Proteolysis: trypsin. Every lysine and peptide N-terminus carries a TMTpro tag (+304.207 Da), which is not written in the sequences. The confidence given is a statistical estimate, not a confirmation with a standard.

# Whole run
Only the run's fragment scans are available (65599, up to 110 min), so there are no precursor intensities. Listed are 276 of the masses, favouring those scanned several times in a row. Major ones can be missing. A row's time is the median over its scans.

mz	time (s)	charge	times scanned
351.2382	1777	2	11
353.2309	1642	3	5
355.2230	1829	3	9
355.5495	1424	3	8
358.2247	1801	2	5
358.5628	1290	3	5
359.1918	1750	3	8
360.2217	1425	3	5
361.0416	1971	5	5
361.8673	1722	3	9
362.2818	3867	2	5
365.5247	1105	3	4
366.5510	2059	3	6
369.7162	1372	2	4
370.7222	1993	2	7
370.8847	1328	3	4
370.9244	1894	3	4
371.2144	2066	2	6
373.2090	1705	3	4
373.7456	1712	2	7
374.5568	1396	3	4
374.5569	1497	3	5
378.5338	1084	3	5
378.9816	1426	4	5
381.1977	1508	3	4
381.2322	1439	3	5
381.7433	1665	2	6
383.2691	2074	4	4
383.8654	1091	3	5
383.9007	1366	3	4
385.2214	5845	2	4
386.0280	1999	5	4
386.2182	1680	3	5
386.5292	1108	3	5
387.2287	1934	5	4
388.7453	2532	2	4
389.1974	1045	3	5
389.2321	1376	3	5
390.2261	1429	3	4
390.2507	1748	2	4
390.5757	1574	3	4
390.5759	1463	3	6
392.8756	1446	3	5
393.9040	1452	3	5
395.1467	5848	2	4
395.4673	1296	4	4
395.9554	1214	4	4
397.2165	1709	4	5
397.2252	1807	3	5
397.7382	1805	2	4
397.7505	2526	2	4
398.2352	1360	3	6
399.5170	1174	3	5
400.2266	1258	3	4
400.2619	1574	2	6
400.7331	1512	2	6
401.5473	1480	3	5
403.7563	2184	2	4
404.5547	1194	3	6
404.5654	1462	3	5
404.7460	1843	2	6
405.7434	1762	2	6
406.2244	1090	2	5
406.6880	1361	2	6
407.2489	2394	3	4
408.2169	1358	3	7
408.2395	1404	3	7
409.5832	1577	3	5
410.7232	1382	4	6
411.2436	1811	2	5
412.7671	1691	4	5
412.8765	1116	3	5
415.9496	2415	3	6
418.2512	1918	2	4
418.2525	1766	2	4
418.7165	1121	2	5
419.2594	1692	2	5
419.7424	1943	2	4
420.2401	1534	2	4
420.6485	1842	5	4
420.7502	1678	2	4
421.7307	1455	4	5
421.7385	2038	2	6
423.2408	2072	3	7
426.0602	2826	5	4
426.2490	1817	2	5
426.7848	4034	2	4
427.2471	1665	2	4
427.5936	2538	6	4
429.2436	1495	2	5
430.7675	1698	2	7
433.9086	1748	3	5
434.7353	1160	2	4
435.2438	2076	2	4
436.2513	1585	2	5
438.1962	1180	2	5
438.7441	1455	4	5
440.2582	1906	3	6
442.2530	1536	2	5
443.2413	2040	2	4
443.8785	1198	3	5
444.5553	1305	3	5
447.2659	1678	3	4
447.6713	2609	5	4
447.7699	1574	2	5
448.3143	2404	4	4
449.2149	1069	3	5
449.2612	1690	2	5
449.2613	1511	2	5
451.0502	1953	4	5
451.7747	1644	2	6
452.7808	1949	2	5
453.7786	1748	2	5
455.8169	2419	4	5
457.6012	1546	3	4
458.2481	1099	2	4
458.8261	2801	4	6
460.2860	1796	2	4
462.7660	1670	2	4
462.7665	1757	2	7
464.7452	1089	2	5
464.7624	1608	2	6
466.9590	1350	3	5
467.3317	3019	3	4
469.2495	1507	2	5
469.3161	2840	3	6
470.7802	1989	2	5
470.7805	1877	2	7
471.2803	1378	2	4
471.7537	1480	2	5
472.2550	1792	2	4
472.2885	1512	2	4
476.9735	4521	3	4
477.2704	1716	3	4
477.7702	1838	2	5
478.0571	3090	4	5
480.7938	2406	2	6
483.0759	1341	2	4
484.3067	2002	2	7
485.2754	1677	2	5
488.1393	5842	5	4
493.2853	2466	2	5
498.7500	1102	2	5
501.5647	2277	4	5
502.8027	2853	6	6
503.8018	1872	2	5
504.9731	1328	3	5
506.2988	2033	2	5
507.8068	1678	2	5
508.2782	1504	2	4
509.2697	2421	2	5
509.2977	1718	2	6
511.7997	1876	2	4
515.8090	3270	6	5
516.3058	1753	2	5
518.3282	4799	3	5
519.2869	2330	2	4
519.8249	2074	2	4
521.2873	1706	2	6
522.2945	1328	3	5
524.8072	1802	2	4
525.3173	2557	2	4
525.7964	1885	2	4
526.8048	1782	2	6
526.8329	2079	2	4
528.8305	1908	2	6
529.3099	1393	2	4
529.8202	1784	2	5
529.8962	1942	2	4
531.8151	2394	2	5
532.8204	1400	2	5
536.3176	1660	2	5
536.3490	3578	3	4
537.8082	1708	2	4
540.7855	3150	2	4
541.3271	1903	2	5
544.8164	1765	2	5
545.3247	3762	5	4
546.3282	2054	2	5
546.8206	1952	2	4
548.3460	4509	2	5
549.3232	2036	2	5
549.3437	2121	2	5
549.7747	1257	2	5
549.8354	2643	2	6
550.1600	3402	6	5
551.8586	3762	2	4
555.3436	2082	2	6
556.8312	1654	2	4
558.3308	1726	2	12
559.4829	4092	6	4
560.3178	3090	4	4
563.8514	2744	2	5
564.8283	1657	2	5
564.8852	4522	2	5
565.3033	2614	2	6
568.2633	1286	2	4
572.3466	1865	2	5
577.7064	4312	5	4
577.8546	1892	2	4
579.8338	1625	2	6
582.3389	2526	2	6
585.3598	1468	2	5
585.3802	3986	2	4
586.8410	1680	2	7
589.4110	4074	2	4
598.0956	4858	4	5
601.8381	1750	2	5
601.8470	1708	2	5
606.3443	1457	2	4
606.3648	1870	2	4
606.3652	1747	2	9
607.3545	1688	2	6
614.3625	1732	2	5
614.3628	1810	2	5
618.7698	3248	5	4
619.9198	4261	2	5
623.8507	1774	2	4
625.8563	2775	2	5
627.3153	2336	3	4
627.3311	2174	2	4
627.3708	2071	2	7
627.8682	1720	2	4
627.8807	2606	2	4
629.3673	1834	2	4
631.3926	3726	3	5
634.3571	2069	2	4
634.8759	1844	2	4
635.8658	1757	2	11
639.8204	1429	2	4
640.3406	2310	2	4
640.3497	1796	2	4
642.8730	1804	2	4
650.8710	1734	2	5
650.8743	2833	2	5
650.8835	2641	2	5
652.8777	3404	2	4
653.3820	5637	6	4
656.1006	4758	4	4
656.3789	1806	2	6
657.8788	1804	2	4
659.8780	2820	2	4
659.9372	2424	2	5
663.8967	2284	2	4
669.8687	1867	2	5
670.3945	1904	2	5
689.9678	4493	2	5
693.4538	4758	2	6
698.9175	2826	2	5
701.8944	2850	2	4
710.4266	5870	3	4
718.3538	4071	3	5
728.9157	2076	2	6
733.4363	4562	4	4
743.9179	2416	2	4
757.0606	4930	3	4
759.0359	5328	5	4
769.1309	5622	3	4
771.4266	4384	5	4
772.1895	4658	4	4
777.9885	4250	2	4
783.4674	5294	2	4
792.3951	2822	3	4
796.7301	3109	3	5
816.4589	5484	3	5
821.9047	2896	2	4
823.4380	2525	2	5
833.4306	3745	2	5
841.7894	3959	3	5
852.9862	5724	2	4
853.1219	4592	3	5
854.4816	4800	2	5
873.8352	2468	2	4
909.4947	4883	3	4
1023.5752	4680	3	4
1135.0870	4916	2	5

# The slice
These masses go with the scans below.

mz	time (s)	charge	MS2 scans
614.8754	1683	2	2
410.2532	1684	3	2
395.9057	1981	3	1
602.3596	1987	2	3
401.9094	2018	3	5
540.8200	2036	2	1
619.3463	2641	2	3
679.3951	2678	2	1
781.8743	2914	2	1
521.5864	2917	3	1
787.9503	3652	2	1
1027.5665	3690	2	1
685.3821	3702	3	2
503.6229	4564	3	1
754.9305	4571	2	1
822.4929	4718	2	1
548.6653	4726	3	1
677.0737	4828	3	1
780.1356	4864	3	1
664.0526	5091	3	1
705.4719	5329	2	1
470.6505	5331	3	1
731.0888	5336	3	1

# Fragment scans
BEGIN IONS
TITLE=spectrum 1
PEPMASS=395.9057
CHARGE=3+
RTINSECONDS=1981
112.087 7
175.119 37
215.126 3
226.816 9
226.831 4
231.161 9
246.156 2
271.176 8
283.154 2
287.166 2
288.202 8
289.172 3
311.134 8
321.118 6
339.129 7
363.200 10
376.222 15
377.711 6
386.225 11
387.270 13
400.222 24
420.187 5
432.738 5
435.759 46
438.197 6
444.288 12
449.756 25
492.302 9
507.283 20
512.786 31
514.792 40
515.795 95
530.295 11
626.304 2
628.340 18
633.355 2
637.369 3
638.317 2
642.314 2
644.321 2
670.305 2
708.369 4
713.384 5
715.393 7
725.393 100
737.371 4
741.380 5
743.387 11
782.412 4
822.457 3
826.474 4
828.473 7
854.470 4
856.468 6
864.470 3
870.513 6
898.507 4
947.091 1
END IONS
Interpretation: RPD[Dehydrated]GSVIR
How sure: 0.50
Alternative assignments: RPDGS[Dehydrated]VIR (confidence 0.40)
These differ only in where the modification sits.
Ions assigned, taking the likeliest candidate: 175.119 y_1; 288.202 y_2; 387.270 y_3; 628.340 y_6; 725.393 y_7; 363.200 y_7++; 231.161 b_1++; 400.222 b_5++; 898.507 b_6; 449.756 b_6++; 271.176 y_2-NH3; 708.369 y_7-NH3; 637.369 b_3-H2O; 782.412 b_5-NH3; 870.513 a_6; 339.129 internal PD[Dehydrated]GS; 438.197 internal PD[Dehydrated]GSV; 112.087 immonium R-NH3

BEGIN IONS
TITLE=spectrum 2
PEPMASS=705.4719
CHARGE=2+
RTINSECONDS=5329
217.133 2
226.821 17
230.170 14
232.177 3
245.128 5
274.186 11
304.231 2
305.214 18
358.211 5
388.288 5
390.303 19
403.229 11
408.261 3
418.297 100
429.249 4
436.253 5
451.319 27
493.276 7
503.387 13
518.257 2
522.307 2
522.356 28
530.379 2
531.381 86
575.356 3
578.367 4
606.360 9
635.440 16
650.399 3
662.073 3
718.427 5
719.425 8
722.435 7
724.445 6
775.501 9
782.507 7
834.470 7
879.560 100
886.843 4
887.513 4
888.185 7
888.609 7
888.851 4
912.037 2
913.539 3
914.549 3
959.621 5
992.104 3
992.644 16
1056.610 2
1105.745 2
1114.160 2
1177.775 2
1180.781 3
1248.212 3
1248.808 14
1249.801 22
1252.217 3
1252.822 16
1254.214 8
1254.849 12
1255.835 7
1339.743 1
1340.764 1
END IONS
Interpretation: LIPFLAK
How sure: 0.99
Ions assigned: 451.319 y_1; 522.356 y_2; 635.440 y_3; 782.507 y_4; 879.560 y_5; 992.644 y_6; 418.297 b_1; 531.381 b_2; 775.501 b_4; 959.621 b_6; 390.303 a_1; 503.387 a_2; 217.133 internal PF-CO; 245.128 internal PF; 358.211 internal IPF; 429.249 internal PFLA; 305.214 whole tag
Apparently also in the isolation window: MGLVEPLKELFKDEVR, 4+, precursor 704.67. Ions: 274.186 y_2; 403.229 y_3; 493.276 b_2; 518.257 y_4; 606.360 b_3; 834.470 b_5; 1339.743 y_8

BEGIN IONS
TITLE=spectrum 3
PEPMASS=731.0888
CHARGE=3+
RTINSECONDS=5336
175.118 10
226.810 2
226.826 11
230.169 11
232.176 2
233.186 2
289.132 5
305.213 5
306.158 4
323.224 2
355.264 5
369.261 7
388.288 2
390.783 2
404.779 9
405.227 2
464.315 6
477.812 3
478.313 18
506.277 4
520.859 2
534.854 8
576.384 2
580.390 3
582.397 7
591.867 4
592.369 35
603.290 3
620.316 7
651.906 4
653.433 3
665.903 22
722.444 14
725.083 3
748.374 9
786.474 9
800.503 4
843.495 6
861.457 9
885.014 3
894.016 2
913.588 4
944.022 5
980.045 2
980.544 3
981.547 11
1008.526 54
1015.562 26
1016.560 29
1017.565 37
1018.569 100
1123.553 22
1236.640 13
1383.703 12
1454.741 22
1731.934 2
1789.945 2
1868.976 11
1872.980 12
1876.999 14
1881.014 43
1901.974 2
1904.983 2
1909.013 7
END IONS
Interpretation: KAFIDFLQNTVMR
How sure: 0.99
Ions assigned: 175.118 y_1; 306.158 y_2; 405.227 y_3; 506.277 y_4; 620.316 y_5; 748.374 y_6; 861.457 y_7; 1008.526 y_8; 1123.553 y_9; 1236.640 y_10; 1383.703 y_11; 1454.741 y_12; 369.261 b_1++; 404.779 b_2++; 478.313 b_3++; 534.854 b_4++; 592.369 b_5++; 665.903 b_6++; 722.444 b_7++; 786.474 b_8++; 843.495 b_9++; 894.016 b_10++; 289.132 y_2-NH3; 603.290 y_5-NH3; 885.014 b_10-H2O++; 725.083 p-H2O+++; 305.213 whole tag

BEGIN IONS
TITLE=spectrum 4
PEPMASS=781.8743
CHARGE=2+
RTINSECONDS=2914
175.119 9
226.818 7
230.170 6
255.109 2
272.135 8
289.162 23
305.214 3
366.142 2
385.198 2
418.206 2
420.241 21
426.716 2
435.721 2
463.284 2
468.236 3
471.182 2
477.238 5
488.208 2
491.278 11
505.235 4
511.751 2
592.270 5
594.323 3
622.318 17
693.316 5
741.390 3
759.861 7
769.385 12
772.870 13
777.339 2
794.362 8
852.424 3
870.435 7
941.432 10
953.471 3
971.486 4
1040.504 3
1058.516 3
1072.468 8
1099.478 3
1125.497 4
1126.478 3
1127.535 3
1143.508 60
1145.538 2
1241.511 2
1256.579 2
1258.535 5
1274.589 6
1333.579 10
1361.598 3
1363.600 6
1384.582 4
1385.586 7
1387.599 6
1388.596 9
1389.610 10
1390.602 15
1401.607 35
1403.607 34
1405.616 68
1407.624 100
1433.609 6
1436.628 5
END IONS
Interpretation: DAMFTTSSENR
How sure: 0.99
Ions assigned: 175.119 y_1; 289.162 y_2; 418.206 y_3; 505.235 y_4; 592.270 y_5; 693.316 y_6; 794.362 y_7; 941.432 y_8; 1072.468 y_9; 1143.508 y_10; 420.241 b_1; 491.278 b_2; 622.318 b_3; 769.385 b_4; 870.435 b_5; 971.486 b_6; 1058.516 b_7; 1145.538 b_8; 1274.589 b_9; 272.135 y_2-NH3; 488.208 y_4-NH3; 777.339 y_7-NH3; 1125.497 y_10-H2O; 1126.478 y_10-NH3; 852.424 b_5-H2O; 953.471 b_6-H2O; 1040.504 b_7-H2O; 1127.535 b_8-H2O; 1256.579 b_9-H2O; 463.284 a_2; 594.323 a_3; 741.390 a_4; 772.870 p-H2O++; 305.214 whole tag

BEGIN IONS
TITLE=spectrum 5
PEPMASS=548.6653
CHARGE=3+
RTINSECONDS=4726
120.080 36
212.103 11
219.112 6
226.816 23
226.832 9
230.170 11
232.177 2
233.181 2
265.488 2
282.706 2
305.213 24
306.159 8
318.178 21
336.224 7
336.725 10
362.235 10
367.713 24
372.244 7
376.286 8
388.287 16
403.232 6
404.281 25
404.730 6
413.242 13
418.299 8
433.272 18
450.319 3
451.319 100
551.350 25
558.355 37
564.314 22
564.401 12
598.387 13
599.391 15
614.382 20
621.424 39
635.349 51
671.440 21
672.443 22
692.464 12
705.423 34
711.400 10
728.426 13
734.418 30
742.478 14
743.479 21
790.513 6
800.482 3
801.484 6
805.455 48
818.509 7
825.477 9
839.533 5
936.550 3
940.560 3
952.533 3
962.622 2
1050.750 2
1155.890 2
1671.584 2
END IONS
Interpretation: QMAVAFAGLK
How sure: 0.99
Ions assigned: 451.319 y_1; 564.401 y_2; 282.706 y_2++; 621.424 y_3; 692.464 y_4; 839.533 y_5; 433.272 b_1; 564.314 b_2; 635.349 b_3; 734.418 b_4; 805.455 b_5; 219.112 internal AF; 318.178 internal VAF; 120.080 immonium F; 305.213 whole tag

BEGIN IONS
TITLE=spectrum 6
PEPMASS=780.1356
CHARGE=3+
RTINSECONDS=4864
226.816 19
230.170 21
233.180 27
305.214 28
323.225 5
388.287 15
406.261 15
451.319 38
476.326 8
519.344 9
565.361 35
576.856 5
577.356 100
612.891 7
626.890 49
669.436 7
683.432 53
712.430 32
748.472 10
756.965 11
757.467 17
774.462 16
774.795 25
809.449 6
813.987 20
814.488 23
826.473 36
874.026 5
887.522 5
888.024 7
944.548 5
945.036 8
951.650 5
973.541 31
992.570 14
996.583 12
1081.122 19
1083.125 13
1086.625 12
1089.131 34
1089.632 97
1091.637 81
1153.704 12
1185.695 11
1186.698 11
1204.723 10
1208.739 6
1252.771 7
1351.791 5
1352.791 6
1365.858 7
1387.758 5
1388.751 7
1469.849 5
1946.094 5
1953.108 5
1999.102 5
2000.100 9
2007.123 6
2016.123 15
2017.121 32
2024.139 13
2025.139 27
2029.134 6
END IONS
Interpretation: TLKSDVLFNFNK
How sure: 0.99
Ions assigned: 451.319 y_1; 565.361 y_2; 712.430 y_3; 826.473 y_4; 973.541 y_5; 1086.625 y_6; 1185.695 y_7; 1387.758 y_9; 406.261 b_1; 519.344 b_2; 951.650 b_3; 476.326 b_3++; 1153.704 b_5; 577.356 b_5++; 1252.771 b_6; 626.890 b_6++; 1365.858 b_7; 683.432 b_7++; 756.965 b_8++; 813.987 b_9++; 887.522 b_10++; 944.548 b_11++; 809.449 y_4-NH3; 774.462 p-NH3+++; 305.214 whole tag; 757.467 b_8++ iso1; 774.795 p-NH3+++ iso1; 814.488 b_9++ iso1; 888.024 b_10++ iso1; 1186.698 y_7 iso1; 1388.751 y_9 iso1

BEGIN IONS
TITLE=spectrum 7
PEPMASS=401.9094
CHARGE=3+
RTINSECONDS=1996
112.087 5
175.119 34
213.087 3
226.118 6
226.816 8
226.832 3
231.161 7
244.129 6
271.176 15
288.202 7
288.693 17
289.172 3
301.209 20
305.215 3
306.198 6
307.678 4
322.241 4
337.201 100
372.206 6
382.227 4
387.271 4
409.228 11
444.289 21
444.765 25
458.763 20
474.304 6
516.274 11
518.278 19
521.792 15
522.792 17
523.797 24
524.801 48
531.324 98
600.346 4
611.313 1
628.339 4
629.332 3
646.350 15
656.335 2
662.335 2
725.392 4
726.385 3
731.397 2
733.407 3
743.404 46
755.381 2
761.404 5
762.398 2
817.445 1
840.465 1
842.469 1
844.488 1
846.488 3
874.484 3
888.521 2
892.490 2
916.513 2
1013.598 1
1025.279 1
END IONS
Interpretation: RPDGSVIR
How sure: 0.99
Ions assigned: 175.119 y_1; 288.202 y_2; 387.271 y_3; 474.304 y_4; 531.324 y_5; 646.350 y_6; 743.404 y_7; 372.206 y_7++; 231.161 b_1++; 337.201 b_3++; 817.445 b_5; 409.228 b_5++; 916.513 b_6; 458.763 b_6++; 271.176 y_2-NH3; 628.339 y_6-H2O; 725.392 y_7-H2O; 888.521 a_6; 213.087 internal PD; 226.118 internal GSV-H2O; 244.129 internal GSV; 112.087 immonium R-NH3; 305.215 whole tag

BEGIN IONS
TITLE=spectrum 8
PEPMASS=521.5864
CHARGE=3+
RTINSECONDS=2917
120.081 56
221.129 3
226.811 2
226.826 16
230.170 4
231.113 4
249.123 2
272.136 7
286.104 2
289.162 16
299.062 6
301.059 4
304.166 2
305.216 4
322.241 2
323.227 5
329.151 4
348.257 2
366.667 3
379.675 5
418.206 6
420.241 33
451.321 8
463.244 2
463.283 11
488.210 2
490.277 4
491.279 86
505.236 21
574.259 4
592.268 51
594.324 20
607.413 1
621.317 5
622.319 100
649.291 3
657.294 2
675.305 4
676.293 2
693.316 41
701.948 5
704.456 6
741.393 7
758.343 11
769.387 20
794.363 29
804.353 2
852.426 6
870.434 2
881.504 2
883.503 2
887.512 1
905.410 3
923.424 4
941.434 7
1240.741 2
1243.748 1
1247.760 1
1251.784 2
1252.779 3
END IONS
Same neutral mass as scan 4, in a different charge state and at about the same time. The peaks in common include that scan's b_5, y_2, y_3, y_4, y_5, y_6, y_7 and y_8.
Interpretation: DAMFTTSSENR
How sure: 0.99
Ions assigned: 289.162 y_2; 418.206 y_3; 505.236 y_4; 592.268 y_5; 693.316 y_6; 794.363 y_7; 941.434 y_8; 420.241 b_1; 491.279 b_2; 622.319 b_3; 769.387 b_4; 870.434 b_5; 272.136 y_2-NH3; 488.210 y_4-NH3; 574.259 y_5-H2O; 675.305 y_6-H2O; 676.293 y_6-NH3; 923.424 y_8-H2O; 852.426 b_5-H2O; 463.283 a_2; 594.324 a_3; 741.393 a_4; 221.129 internal FT-CO; 231.113 internal FT-H2O; 249.123 internal FT; 120.081 immonium F; 305.216 whole tag

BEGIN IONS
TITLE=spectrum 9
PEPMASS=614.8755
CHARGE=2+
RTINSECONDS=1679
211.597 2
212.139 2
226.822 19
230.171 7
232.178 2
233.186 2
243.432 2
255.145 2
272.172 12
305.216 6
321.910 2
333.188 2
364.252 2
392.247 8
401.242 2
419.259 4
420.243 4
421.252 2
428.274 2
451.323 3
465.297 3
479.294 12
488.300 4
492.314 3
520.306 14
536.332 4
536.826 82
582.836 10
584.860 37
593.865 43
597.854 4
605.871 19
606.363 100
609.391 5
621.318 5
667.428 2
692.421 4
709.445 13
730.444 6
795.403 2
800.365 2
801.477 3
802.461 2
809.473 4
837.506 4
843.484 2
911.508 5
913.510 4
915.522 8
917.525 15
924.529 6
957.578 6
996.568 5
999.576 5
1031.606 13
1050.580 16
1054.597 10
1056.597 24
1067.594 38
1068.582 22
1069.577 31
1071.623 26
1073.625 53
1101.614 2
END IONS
Interpretation: SQPIARPR
How sure: 0.95
Ions assigned: 272.172 y_2; 428.274 y_3; 709.445 y_6; 837.506 y_7; 419.259 y_7++; 392.247 b_1; 520.306 b_2; 730.444 b_4; 801.477 b_5; 957.578 b_6; 479.294 b_6++; 255.145 y_2-NH3; 692.421 y_6-NH3; 364.252 a_1; 492.314 a_2; 605.871 p-H2O++; 606.363 p-NH3++; 305.216 whole tag

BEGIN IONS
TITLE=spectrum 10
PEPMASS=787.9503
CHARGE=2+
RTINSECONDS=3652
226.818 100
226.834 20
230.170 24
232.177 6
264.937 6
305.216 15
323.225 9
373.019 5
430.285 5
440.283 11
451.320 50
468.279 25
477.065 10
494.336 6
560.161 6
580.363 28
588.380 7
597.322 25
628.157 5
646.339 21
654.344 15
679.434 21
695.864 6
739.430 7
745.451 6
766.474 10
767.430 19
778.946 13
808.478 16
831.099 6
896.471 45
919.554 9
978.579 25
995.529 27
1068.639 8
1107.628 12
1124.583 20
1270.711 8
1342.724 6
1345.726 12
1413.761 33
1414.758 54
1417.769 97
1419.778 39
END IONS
Interpretation: YEGLEVEK
How sure: 0.99
Ions assigned: 451.320 y_1; 580.363 y_2; 679.434 y_3; 808.478 y_4; 978.579 y_6; 1107.628 y_7; 468.279 b_1; 597.322 b_2; 654.344 b_3; 767.430 b_4; 896.471 b_5; 995.529 b_6; 1124.583 b_7; 440.283 a_1; 739.430 a_4; 778.946 p-H2O++; 305.216 whole tag

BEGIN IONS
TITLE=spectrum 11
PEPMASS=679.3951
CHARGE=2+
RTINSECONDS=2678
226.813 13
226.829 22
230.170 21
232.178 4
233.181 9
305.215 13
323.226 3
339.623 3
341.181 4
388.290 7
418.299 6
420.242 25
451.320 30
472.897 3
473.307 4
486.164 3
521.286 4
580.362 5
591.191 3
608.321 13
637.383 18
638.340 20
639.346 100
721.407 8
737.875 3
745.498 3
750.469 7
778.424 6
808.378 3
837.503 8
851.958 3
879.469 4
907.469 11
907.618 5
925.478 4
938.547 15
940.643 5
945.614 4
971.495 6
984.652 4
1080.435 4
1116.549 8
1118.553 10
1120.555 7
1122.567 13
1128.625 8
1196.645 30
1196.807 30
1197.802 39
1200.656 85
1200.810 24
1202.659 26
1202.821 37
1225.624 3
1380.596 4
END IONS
Interpretation: DTSLGEK
How sure: 0.99
Ions assigned: 451.320 y_1; 580.362 y_2; 637.383 y_3; 750.469 y_4; 837.503 y_5; 938.547 y_6; 420.242 b_1; 521.286 b_2; 608.321 b_3; 721.407 b_4; 778.424 b_5; 907.469 b_6; 879.469 a_6; 305.215 whole tag

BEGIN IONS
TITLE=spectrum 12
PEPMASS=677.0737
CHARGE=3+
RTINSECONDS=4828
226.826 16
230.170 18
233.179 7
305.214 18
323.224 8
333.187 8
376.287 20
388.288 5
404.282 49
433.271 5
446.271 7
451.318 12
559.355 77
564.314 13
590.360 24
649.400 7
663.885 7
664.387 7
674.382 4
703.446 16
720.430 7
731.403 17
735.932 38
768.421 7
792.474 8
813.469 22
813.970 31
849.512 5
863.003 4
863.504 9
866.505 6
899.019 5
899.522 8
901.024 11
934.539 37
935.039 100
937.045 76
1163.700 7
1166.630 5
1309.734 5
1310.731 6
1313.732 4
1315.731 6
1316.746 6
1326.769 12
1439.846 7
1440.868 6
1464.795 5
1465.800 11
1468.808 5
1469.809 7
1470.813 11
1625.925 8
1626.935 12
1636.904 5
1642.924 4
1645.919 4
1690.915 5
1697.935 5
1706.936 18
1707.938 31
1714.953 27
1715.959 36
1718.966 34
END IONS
Interpretation: VWIYKGDILSAR
How sure: 0.99
Ions assigned: 333.187 y_3; 446.271 y_4; 559.355 y_5; 674.382 y_6; 731.403 y_7; 1163.700 y_8; 1326.769 y_9; 663.885 y_9++; 1439.846 y_10; 720.430 y_10++; 1625.925 y_11; 813.469 y_11++; 404.282 b_1; 590.360 b_2; 703.446 b_3; 866.505 b_4; 735.932 b_7++; 792.474 b_8++; 1309.734 y_9-NH3; 376.287 a_1; 768.421 internal YKGD; 305.214 whole tag; 664.387 y_9++ iso1; 813.970 y_11++ iso1; 1310.731 y_9-NH3 iso1; 1626.935 y_11 iso1

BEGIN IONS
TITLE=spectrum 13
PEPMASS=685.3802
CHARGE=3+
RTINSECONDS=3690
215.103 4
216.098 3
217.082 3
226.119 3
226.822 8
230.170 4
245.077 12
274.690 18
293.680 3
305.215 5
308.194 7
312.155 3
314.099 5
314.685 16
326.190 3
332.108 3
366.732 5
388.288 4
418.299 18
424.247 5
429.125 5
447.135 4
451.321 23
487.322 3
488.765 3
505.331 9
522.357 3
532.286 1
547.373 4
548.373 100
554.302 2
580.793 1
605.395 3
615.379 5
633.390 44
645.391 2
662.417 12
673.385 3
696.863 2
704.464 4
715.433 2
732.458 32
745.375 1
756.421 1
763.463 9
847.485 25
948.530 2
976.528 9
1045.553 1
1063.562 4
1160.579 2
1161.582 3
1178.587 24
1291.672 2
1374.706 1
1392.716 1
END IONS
Interpretation: LSQVDESDLTNPK
How sure: 0.99
Ions assigned: 451.321 y_1; 548.373 y_2; 274.690 y_2++; 662.417 y_3; 763.463 y_4; 418.299 b_1; 505.331 b_2; 633.390 b_3; 732.458 b_4; 847.485 b_5; 976.528 b_6; 1063.562 b_7; 1178.587 b_8; 1291.672 b_9; 1392.716 b_10; 645.391 y_3-NH3; 487.322 b_2-H2O; 615.379 b_3-H2O; 715.433 b_4-NH3; 1045.553 b_7-H2O; 1160.579 b_8-H2O; 1374.706 b_10-H2O; 605.395 a_3; 704.464 a_4; 948.530 a_6; 215.103 internal VD; 216.098 internal SQ; 217.082 internal ES; 245.077 internal DE; 314.099 internal DES-H2O; 332.108 internal DES; 447.135 internal DESD; 305.215 whole tag; 1161.582 b_8-H2O iso1

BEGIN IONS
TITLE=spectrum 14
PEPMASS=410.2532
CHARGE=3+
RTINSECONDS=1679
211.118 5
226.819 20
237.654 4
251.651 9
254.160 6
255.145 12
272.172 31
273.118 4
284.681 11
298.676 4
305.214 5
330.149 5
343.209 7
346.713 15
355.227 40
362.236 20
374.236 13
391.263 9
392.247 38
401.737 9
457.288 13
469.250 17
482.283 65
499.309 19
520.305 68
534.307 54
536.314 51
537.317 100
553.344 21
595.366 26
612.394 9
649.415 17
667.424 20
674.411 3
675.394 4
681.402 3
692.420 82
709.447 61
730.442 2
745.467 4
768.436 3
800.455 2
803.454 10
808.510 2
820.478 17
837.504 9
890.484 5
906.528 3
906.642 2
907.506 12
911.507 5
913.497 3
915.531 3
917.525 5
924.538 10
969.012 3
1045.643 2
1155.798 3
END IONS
The same neutral mass as scan 9, in a different charge state and at about the same time. Shared peaks include scan 9's b_1, b_2, b_4, y_2, y_6 and y_7.
Interpretation: SQPIARPR
How sure: 0.99
Ions assigned: 272.172 y_2; 499.309 y_4; 612.394 y_5; 709.447 y_6; 355.227 y_6++; 837.504 y_7; 392.247 b_1; 520.305 b_2; 730.442 b_4; 254.160 y_2-H2O; 255.145 y_2-NH3; 482.283 y_4-NH3; 595.366 y_5-NH3; 692.420 y_6-NH3; 346.713 y_6-NH3++; 820.478 y_7-NH3; 305.214 whole tag

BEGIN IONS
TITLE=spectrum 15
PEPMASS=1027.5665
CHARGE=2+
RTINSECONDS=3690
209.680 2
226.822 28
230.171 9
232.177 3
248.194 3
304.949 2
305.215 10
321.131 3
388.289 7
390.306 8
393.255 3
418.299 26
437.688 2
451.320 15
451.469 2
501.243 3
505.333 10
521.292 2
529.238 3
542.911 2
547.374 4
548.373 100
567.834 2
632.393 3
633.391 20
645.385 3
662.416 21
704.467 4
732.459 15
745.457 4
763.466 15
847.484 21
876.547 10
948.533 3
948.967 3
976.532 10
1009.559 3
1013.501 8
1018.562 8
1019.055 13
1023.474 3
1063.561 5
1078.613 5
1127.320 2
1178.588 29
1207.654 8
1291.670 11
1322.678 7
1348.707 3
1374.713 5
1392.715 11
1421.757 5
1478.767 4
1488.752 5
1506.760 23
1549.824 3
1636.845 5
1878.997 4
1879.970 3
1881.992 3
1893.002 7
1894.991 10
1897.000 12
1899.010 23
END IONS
The same neutral mass as scan 13, in a different charge state and at about the same time. Recurring here: scan 13's b_7, b_8, b_9, b_10, y_1, y_2, y_3 and y_4.
Interpretation: LSQVDESDLTNPK
How sure: 0.99
Ions assigned: 451.320 y_1; 548.373 y_2; 662.416 y_3; 763.466 y_4; 876.547 y_5; 1078.613 y_7; 1207.654 y_8; 1322.678 y_9; 1421.757 y_10; 1636.845 y_12; 418.299 b_1; 505.333 b_2; 633.391 b_3; 732.459 b_4; 847.484 b_5; 976.532 b_6; 1063.561 b_7; 1178.588 b_8; 1291.670 b_9; 1392.715 b_10; 1506.760 b_11; 645.385 y_3-NH3; 745.457 y_4-H2O; 1374.713 b_10-H2O; 1488.752 b_11-H2O; 390.306 a_1; 704.467 a_4; 948.533 a_6; 1478.767 a_11; 1018.562 p-H2O++; 1019.055 p-NH3++; 305.215 whole tag

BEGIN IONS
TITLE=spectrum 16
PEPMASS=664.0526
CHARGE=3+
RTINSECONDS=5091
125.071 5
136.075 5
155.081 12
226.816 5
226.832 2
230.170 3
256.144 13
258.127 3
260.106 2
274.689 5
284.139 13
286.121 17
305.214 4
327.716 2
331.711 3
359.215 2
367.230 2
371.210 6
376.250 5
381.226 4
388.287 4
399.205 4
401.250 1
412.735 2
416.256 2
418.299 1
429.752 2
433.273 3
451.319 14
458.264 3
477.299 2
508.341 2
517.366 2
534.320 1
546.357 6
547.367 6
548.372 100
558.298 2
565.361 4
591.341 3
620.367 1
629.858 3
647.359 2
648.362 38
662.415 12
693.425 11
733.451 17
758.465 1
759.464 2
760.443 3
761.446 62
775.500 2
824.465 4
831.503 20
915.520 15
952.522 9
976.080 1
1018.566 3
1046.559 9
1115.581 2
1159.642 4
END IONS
Interpretation: ATGGGIPGMLPWPK
How sure: 0.99
Ions assigned: 451.319 y_1; 548.372 y_2; 274.689 y_2++; 831.503 y_4; 416.256 y_4++; 376.250 b_1; 477.299 b_2; 534.320 b_3; 591.341 b_4; 648.362 b_5; 761.446 b_6; 915.520 b_8; 1046.559 b_9; 1159.642 b_10; 359.215 y_3-NH3++; 620.367 a_5; 733.451 a_6; 1018.566 a_9; 155.081 internal PG; 256.144 internal PW-CO; 284.139 internal PW; 286.121 internal PGM; 399.205 internal IPGM; 305.214 whole tag

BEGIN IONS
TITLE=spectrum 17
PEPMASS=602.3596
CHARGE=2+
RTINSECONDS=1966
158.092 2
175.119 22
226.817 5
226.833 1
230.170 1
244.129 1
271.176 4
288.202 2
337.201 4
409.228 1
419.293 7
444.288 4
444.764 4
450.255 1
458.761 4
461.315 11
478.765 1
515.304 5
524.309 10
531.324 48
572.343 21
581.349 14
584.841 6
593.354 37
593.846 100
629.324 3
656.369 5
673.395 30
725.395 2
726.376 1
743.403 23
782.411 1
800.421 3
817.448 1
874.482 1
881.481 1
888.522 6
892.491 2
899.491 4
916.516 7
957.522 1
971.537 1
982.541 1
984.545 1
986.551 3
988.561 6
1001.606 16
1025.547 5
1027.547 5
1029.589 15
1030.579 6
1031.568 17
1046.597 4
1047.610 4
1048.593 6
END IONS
The same neutral mass as scan 7, at another charge. Shared peaks include that scan's b_5, b_5++, b_6, b_6++, y_1, y_2, y_5 and y_7.
Interpretation: RPDGSVIR
How sure: 0.98
Ions assigned: 175.119 y_1; 288.202 y_2; 531.324 y_5; 743.403 y_7; 461.315 b_1; 673.395 b_3; 817.448 b_5; 409.228 b_5++; 916.516 b_6; 458.761 b_6++; 515.304 b_7++; 158.092 y_1-NH3; 271.176 y_2-NH3; 629.324 y_6-NH3; 725.395 y_7-H2O; 726.376 y_7-NH3; 656.369 b_3-NH3; 800.421 b_5-NH3; 899.491 b_6-NH3; 888.522 a_6; 593.354 p-H2O++; 593.846 p-NH3++; 244.129 internal GSV

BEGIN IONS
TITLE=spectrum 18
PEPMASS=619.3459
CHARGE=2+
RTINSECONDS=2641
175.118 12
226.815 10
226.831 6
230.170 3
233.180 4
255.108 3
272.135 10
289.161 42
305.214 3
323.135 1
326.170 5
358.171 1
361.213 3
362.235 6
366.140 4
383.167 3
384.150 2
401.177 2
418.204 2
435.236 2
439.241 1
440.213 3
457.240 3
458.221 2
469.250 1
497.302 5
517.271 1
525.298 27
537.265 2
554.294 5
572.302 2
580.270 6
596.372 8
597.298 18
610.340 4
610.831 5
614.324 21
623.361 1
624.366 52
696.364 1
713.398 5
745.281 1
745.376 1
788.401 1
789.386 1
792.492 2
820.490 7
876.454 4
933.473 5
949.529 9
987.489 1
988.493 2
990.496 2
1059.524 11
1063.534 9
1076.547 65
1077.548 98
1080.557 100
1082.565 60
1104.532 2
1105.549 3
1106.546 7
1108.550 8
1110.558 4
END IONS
Interpretation: GYVPVENR
How sure: 0.99
Ions assigned: 175.118 y_1; 289.161 y_2; 418.204 y_3; 517.271 y_4; 614.324 y_5; 713.398 y_6; 876.454 y_7; 362.235 b_1; 525.298 b_2; 624.366 b_3; 820.490 b_5; 949.529 b_6; 272.135 y_2-NH3; 401.177 y_3-NH3; 597.298 y_5-NH3; 696.364 y_6-NH3; 497.302 a_2; 596.372 a_3; 792.492 a_5; 610.340 p-H2O++; 610.831 p-NH3++; 326.170 internal PVE; 440.213 internal PVEN; 305.214 whole tag

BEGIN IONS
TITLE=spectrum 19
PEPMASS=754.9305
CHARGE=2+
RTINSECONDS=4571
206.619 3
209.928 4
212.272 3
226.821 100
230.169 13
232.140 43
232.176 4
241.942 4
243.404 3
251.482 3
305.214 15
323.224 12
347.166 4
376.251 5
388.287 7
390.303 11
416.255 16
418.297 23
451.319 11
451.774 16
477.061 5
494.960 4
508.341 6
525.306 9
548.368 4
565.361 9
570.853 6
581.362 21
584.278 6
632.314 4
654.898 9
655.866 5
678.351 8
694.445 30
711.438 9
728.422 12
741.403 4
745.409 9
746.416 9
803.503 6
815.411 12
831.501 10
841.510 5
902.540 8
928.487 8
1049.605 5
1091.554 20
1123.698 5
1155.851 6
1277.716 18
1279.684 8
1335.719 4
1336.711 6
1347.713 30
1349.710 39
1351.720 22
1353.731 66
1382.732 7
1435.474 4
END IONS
Interpretation: IYLHAFLDGR
How sure: 0.99
Ions assigned: 232.140 y_2; 347.166 y_3; 678.351 y_6; 815.411 y_7; 928.487 y_8; 1091.554 y_9; 418.297 b_1; 581.362 b_2; 694.445 b_3; 831.501 b_4; 902.540 b_5; 451.774 b_5++; 1049.605 b_6; 525.306 b_6++; 1277.716 b_8; 390.303 a_1; 803.503 a_4; 746.416 p-NH3++; 305.214 whole tag

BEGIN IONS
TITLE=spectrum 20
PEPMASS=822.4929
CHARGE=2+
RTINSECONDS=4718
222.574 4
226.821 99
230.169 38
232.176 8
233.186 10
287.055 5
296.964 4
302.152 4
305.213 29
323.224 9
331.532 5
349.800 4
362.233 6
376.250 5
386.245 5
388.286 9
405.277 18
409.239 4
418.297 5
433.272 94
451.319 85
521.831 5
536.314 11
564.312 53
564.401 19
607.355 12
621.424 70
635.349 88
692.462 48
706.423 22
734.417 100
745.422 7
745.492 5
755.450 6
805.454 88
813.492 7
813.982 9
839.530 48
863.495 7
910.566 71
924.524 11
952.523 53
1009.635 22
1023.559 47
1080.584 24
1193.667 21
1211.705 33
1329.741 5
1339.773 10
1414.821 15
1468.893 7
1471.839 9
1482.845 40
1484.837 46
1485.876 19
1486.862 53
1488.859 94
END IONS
The same neutral mass as scan 5, at another charge and at about the same time. Recurring here: that scan's b_3, b_4, b_5, y_1, y_2, y_3, y_4 and y_5.
Interpretation: QMAVAFAGLK
How sure: 0.99
Ions assigned: 451.319 y_1; 564.401 y_2; 621.424 y_3; 692.462 y_4; 839.530 y_5; 910.566 y_6; 1009.635 y_7; 1211.705 y_9; 433.272 b_1; 564.312 b_2; 635.349 b_3; 734.417 b_4; 805.454 b_5; 952.523 b_6; 1023.559 b_7; 1080.584 b_8; 1193.667 b_9; 405.277 a_1; 536.314 a_2; 607.355 a_3; 706.423 a_4; 924.524 a_6; 813.492 p-H2O++; 813.982 p-NH3++; 302.152 internal MAV; 305.213 whole tag

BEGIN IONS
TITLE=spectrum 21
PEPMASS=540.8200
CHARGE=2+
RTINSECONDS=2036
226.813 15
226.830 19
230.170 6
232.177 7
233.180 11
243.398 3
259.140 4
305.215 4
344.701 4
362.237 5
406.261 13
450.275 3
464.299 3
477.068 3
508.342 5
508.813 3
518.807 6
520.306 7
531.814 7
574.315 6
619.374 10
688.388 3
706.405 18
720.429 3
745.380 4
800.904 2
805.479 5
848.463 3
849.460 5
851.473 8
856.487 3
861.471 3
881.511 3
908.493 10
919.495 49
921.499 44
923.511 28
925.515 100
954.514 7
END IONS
Interpretation: GTGVSVTR
How sure: 0.65
Ions assigned: 362.237 b_1; 520.306 b_3; 619.374 b_4; 706.405 b_5; 805.479 b_6; 259.140 y_2-NH3; 688.388 b_5-H2O; 531.814 p-H2O++; 305.215 whole tag

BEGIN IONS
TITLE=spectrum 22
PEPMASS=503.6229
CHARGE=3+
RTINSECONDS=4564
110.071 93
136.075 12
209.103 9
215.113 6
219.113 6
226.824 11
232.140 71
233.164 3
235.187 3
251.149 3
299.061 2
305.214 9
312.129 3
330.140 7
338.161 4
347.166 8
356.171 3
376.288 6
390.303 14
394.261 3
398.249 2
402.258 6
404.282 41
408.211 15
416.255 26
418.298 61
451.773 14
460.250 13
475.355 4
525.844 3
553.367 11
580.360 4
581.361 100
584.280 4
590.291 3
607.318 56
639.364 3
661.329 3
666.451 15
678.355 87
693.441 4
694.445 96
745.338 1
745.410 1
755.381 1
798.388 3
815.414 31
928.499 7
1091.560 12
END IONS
Same neutral mass as scan 19, in a different charge state and at about the same time. Shared peaks include that scan's b_3, b_5++, y_2, y_3, y_6, y_7, y_8 and y_9.
Interpretation: IYLHAFLDGR
How sure: 0.99
Ions assigned: 232.140 y_2; 347.166 y_3; 460.250 y_4; 607.318 y_5; 678.355 y_6; 815.414 y_7; 408.211 y_7++; 928.499 y_8; 1091.560 y_9; 418.298 b_1; 581.361 b_2; 694.445 b_3; 416.255 b_4++; 451.773 b_5++; 639.364 b_8++; 215.113 y_2-NH3; 330.140 y_3-NH3; 590.291 y_5-NH3; 661.329 y_6-NH3; 798.388 y_7-NH3; 390.303 a_1; 553.367 a_2; 666.451 a_3; 209.103 internal HA; 219.113 internal AF; 251.149 internal LH; 356.171 internal HAF; 110.071 immonium H; 136.075 immonium Y; 305.214 whole tag

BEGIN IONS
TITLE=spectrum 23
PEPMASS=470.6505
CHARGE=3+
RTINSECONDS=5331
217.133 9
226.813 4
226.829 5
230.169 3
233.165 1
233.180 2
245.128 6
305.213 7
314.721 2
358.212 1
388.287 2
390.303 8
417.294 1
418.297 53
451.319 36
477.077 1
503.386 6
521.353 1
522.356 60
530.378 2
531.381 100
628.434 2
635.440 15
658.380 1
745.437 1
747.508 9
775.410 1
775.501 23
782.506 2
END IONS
Same neutral mass as scan 2, in a different charge state and at about the same time. The peaks in common include scan 2's b_1, b_2, b_4, y_1, y_2, y_3 and y_4.
Interpretation: LIPFLAK
How sure: 0.99
Ions assigned: 451.319 y_1; 522.356 y_2; 635.440 y_3; 782.506 y_4; 418.297 b_1; 531.381 b_2; 628.434 b_3; 775.501 b_4; 390.303 a_1; 503.386 a_2; 747.508 a_4; 217.133 internal PF-CO; 245.128 internal PF; 358.212 internal IPF; 305.213 whole tag

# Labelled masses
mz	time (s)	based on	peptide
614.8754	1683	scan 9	SQPIARPR
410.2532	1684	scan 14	SQPIARPR
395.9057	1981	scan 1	RPD[Dehydrated]GSVIR (site uncertain)
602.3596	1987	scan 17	RPDGSVIR
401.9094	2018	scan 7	RPDGSVIR
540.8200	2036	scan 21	GTGVSVTR (uncertain)
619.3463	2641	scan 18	GYVPVENR
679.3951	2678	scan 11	DTSLGEK
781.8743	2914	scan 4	DAMFTTSSENR
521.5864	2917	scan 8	DAMFTTSSENR
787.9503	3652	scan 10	YEGLEVEK
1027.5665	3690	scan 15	LSQVDESDLTNPK
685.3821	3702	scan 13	LSQVDESDLTNPK
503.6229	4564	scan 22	IYLHAFLDGR
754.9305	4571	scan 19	IYLHAFLDGR
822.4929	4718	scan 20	QMAVAFAGLK
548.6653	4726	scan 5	QMAVAFAGLK
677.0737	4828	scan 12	VWIYKGDILSAR
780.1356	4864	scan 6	TLKSDVLFNFNK
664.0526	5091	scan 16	ATGGGIPGMLPWPK
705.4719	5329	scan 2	LIPFLAK
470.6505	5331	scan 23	LIPFLAK
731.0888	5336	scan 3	KAFIDFLQNTVMR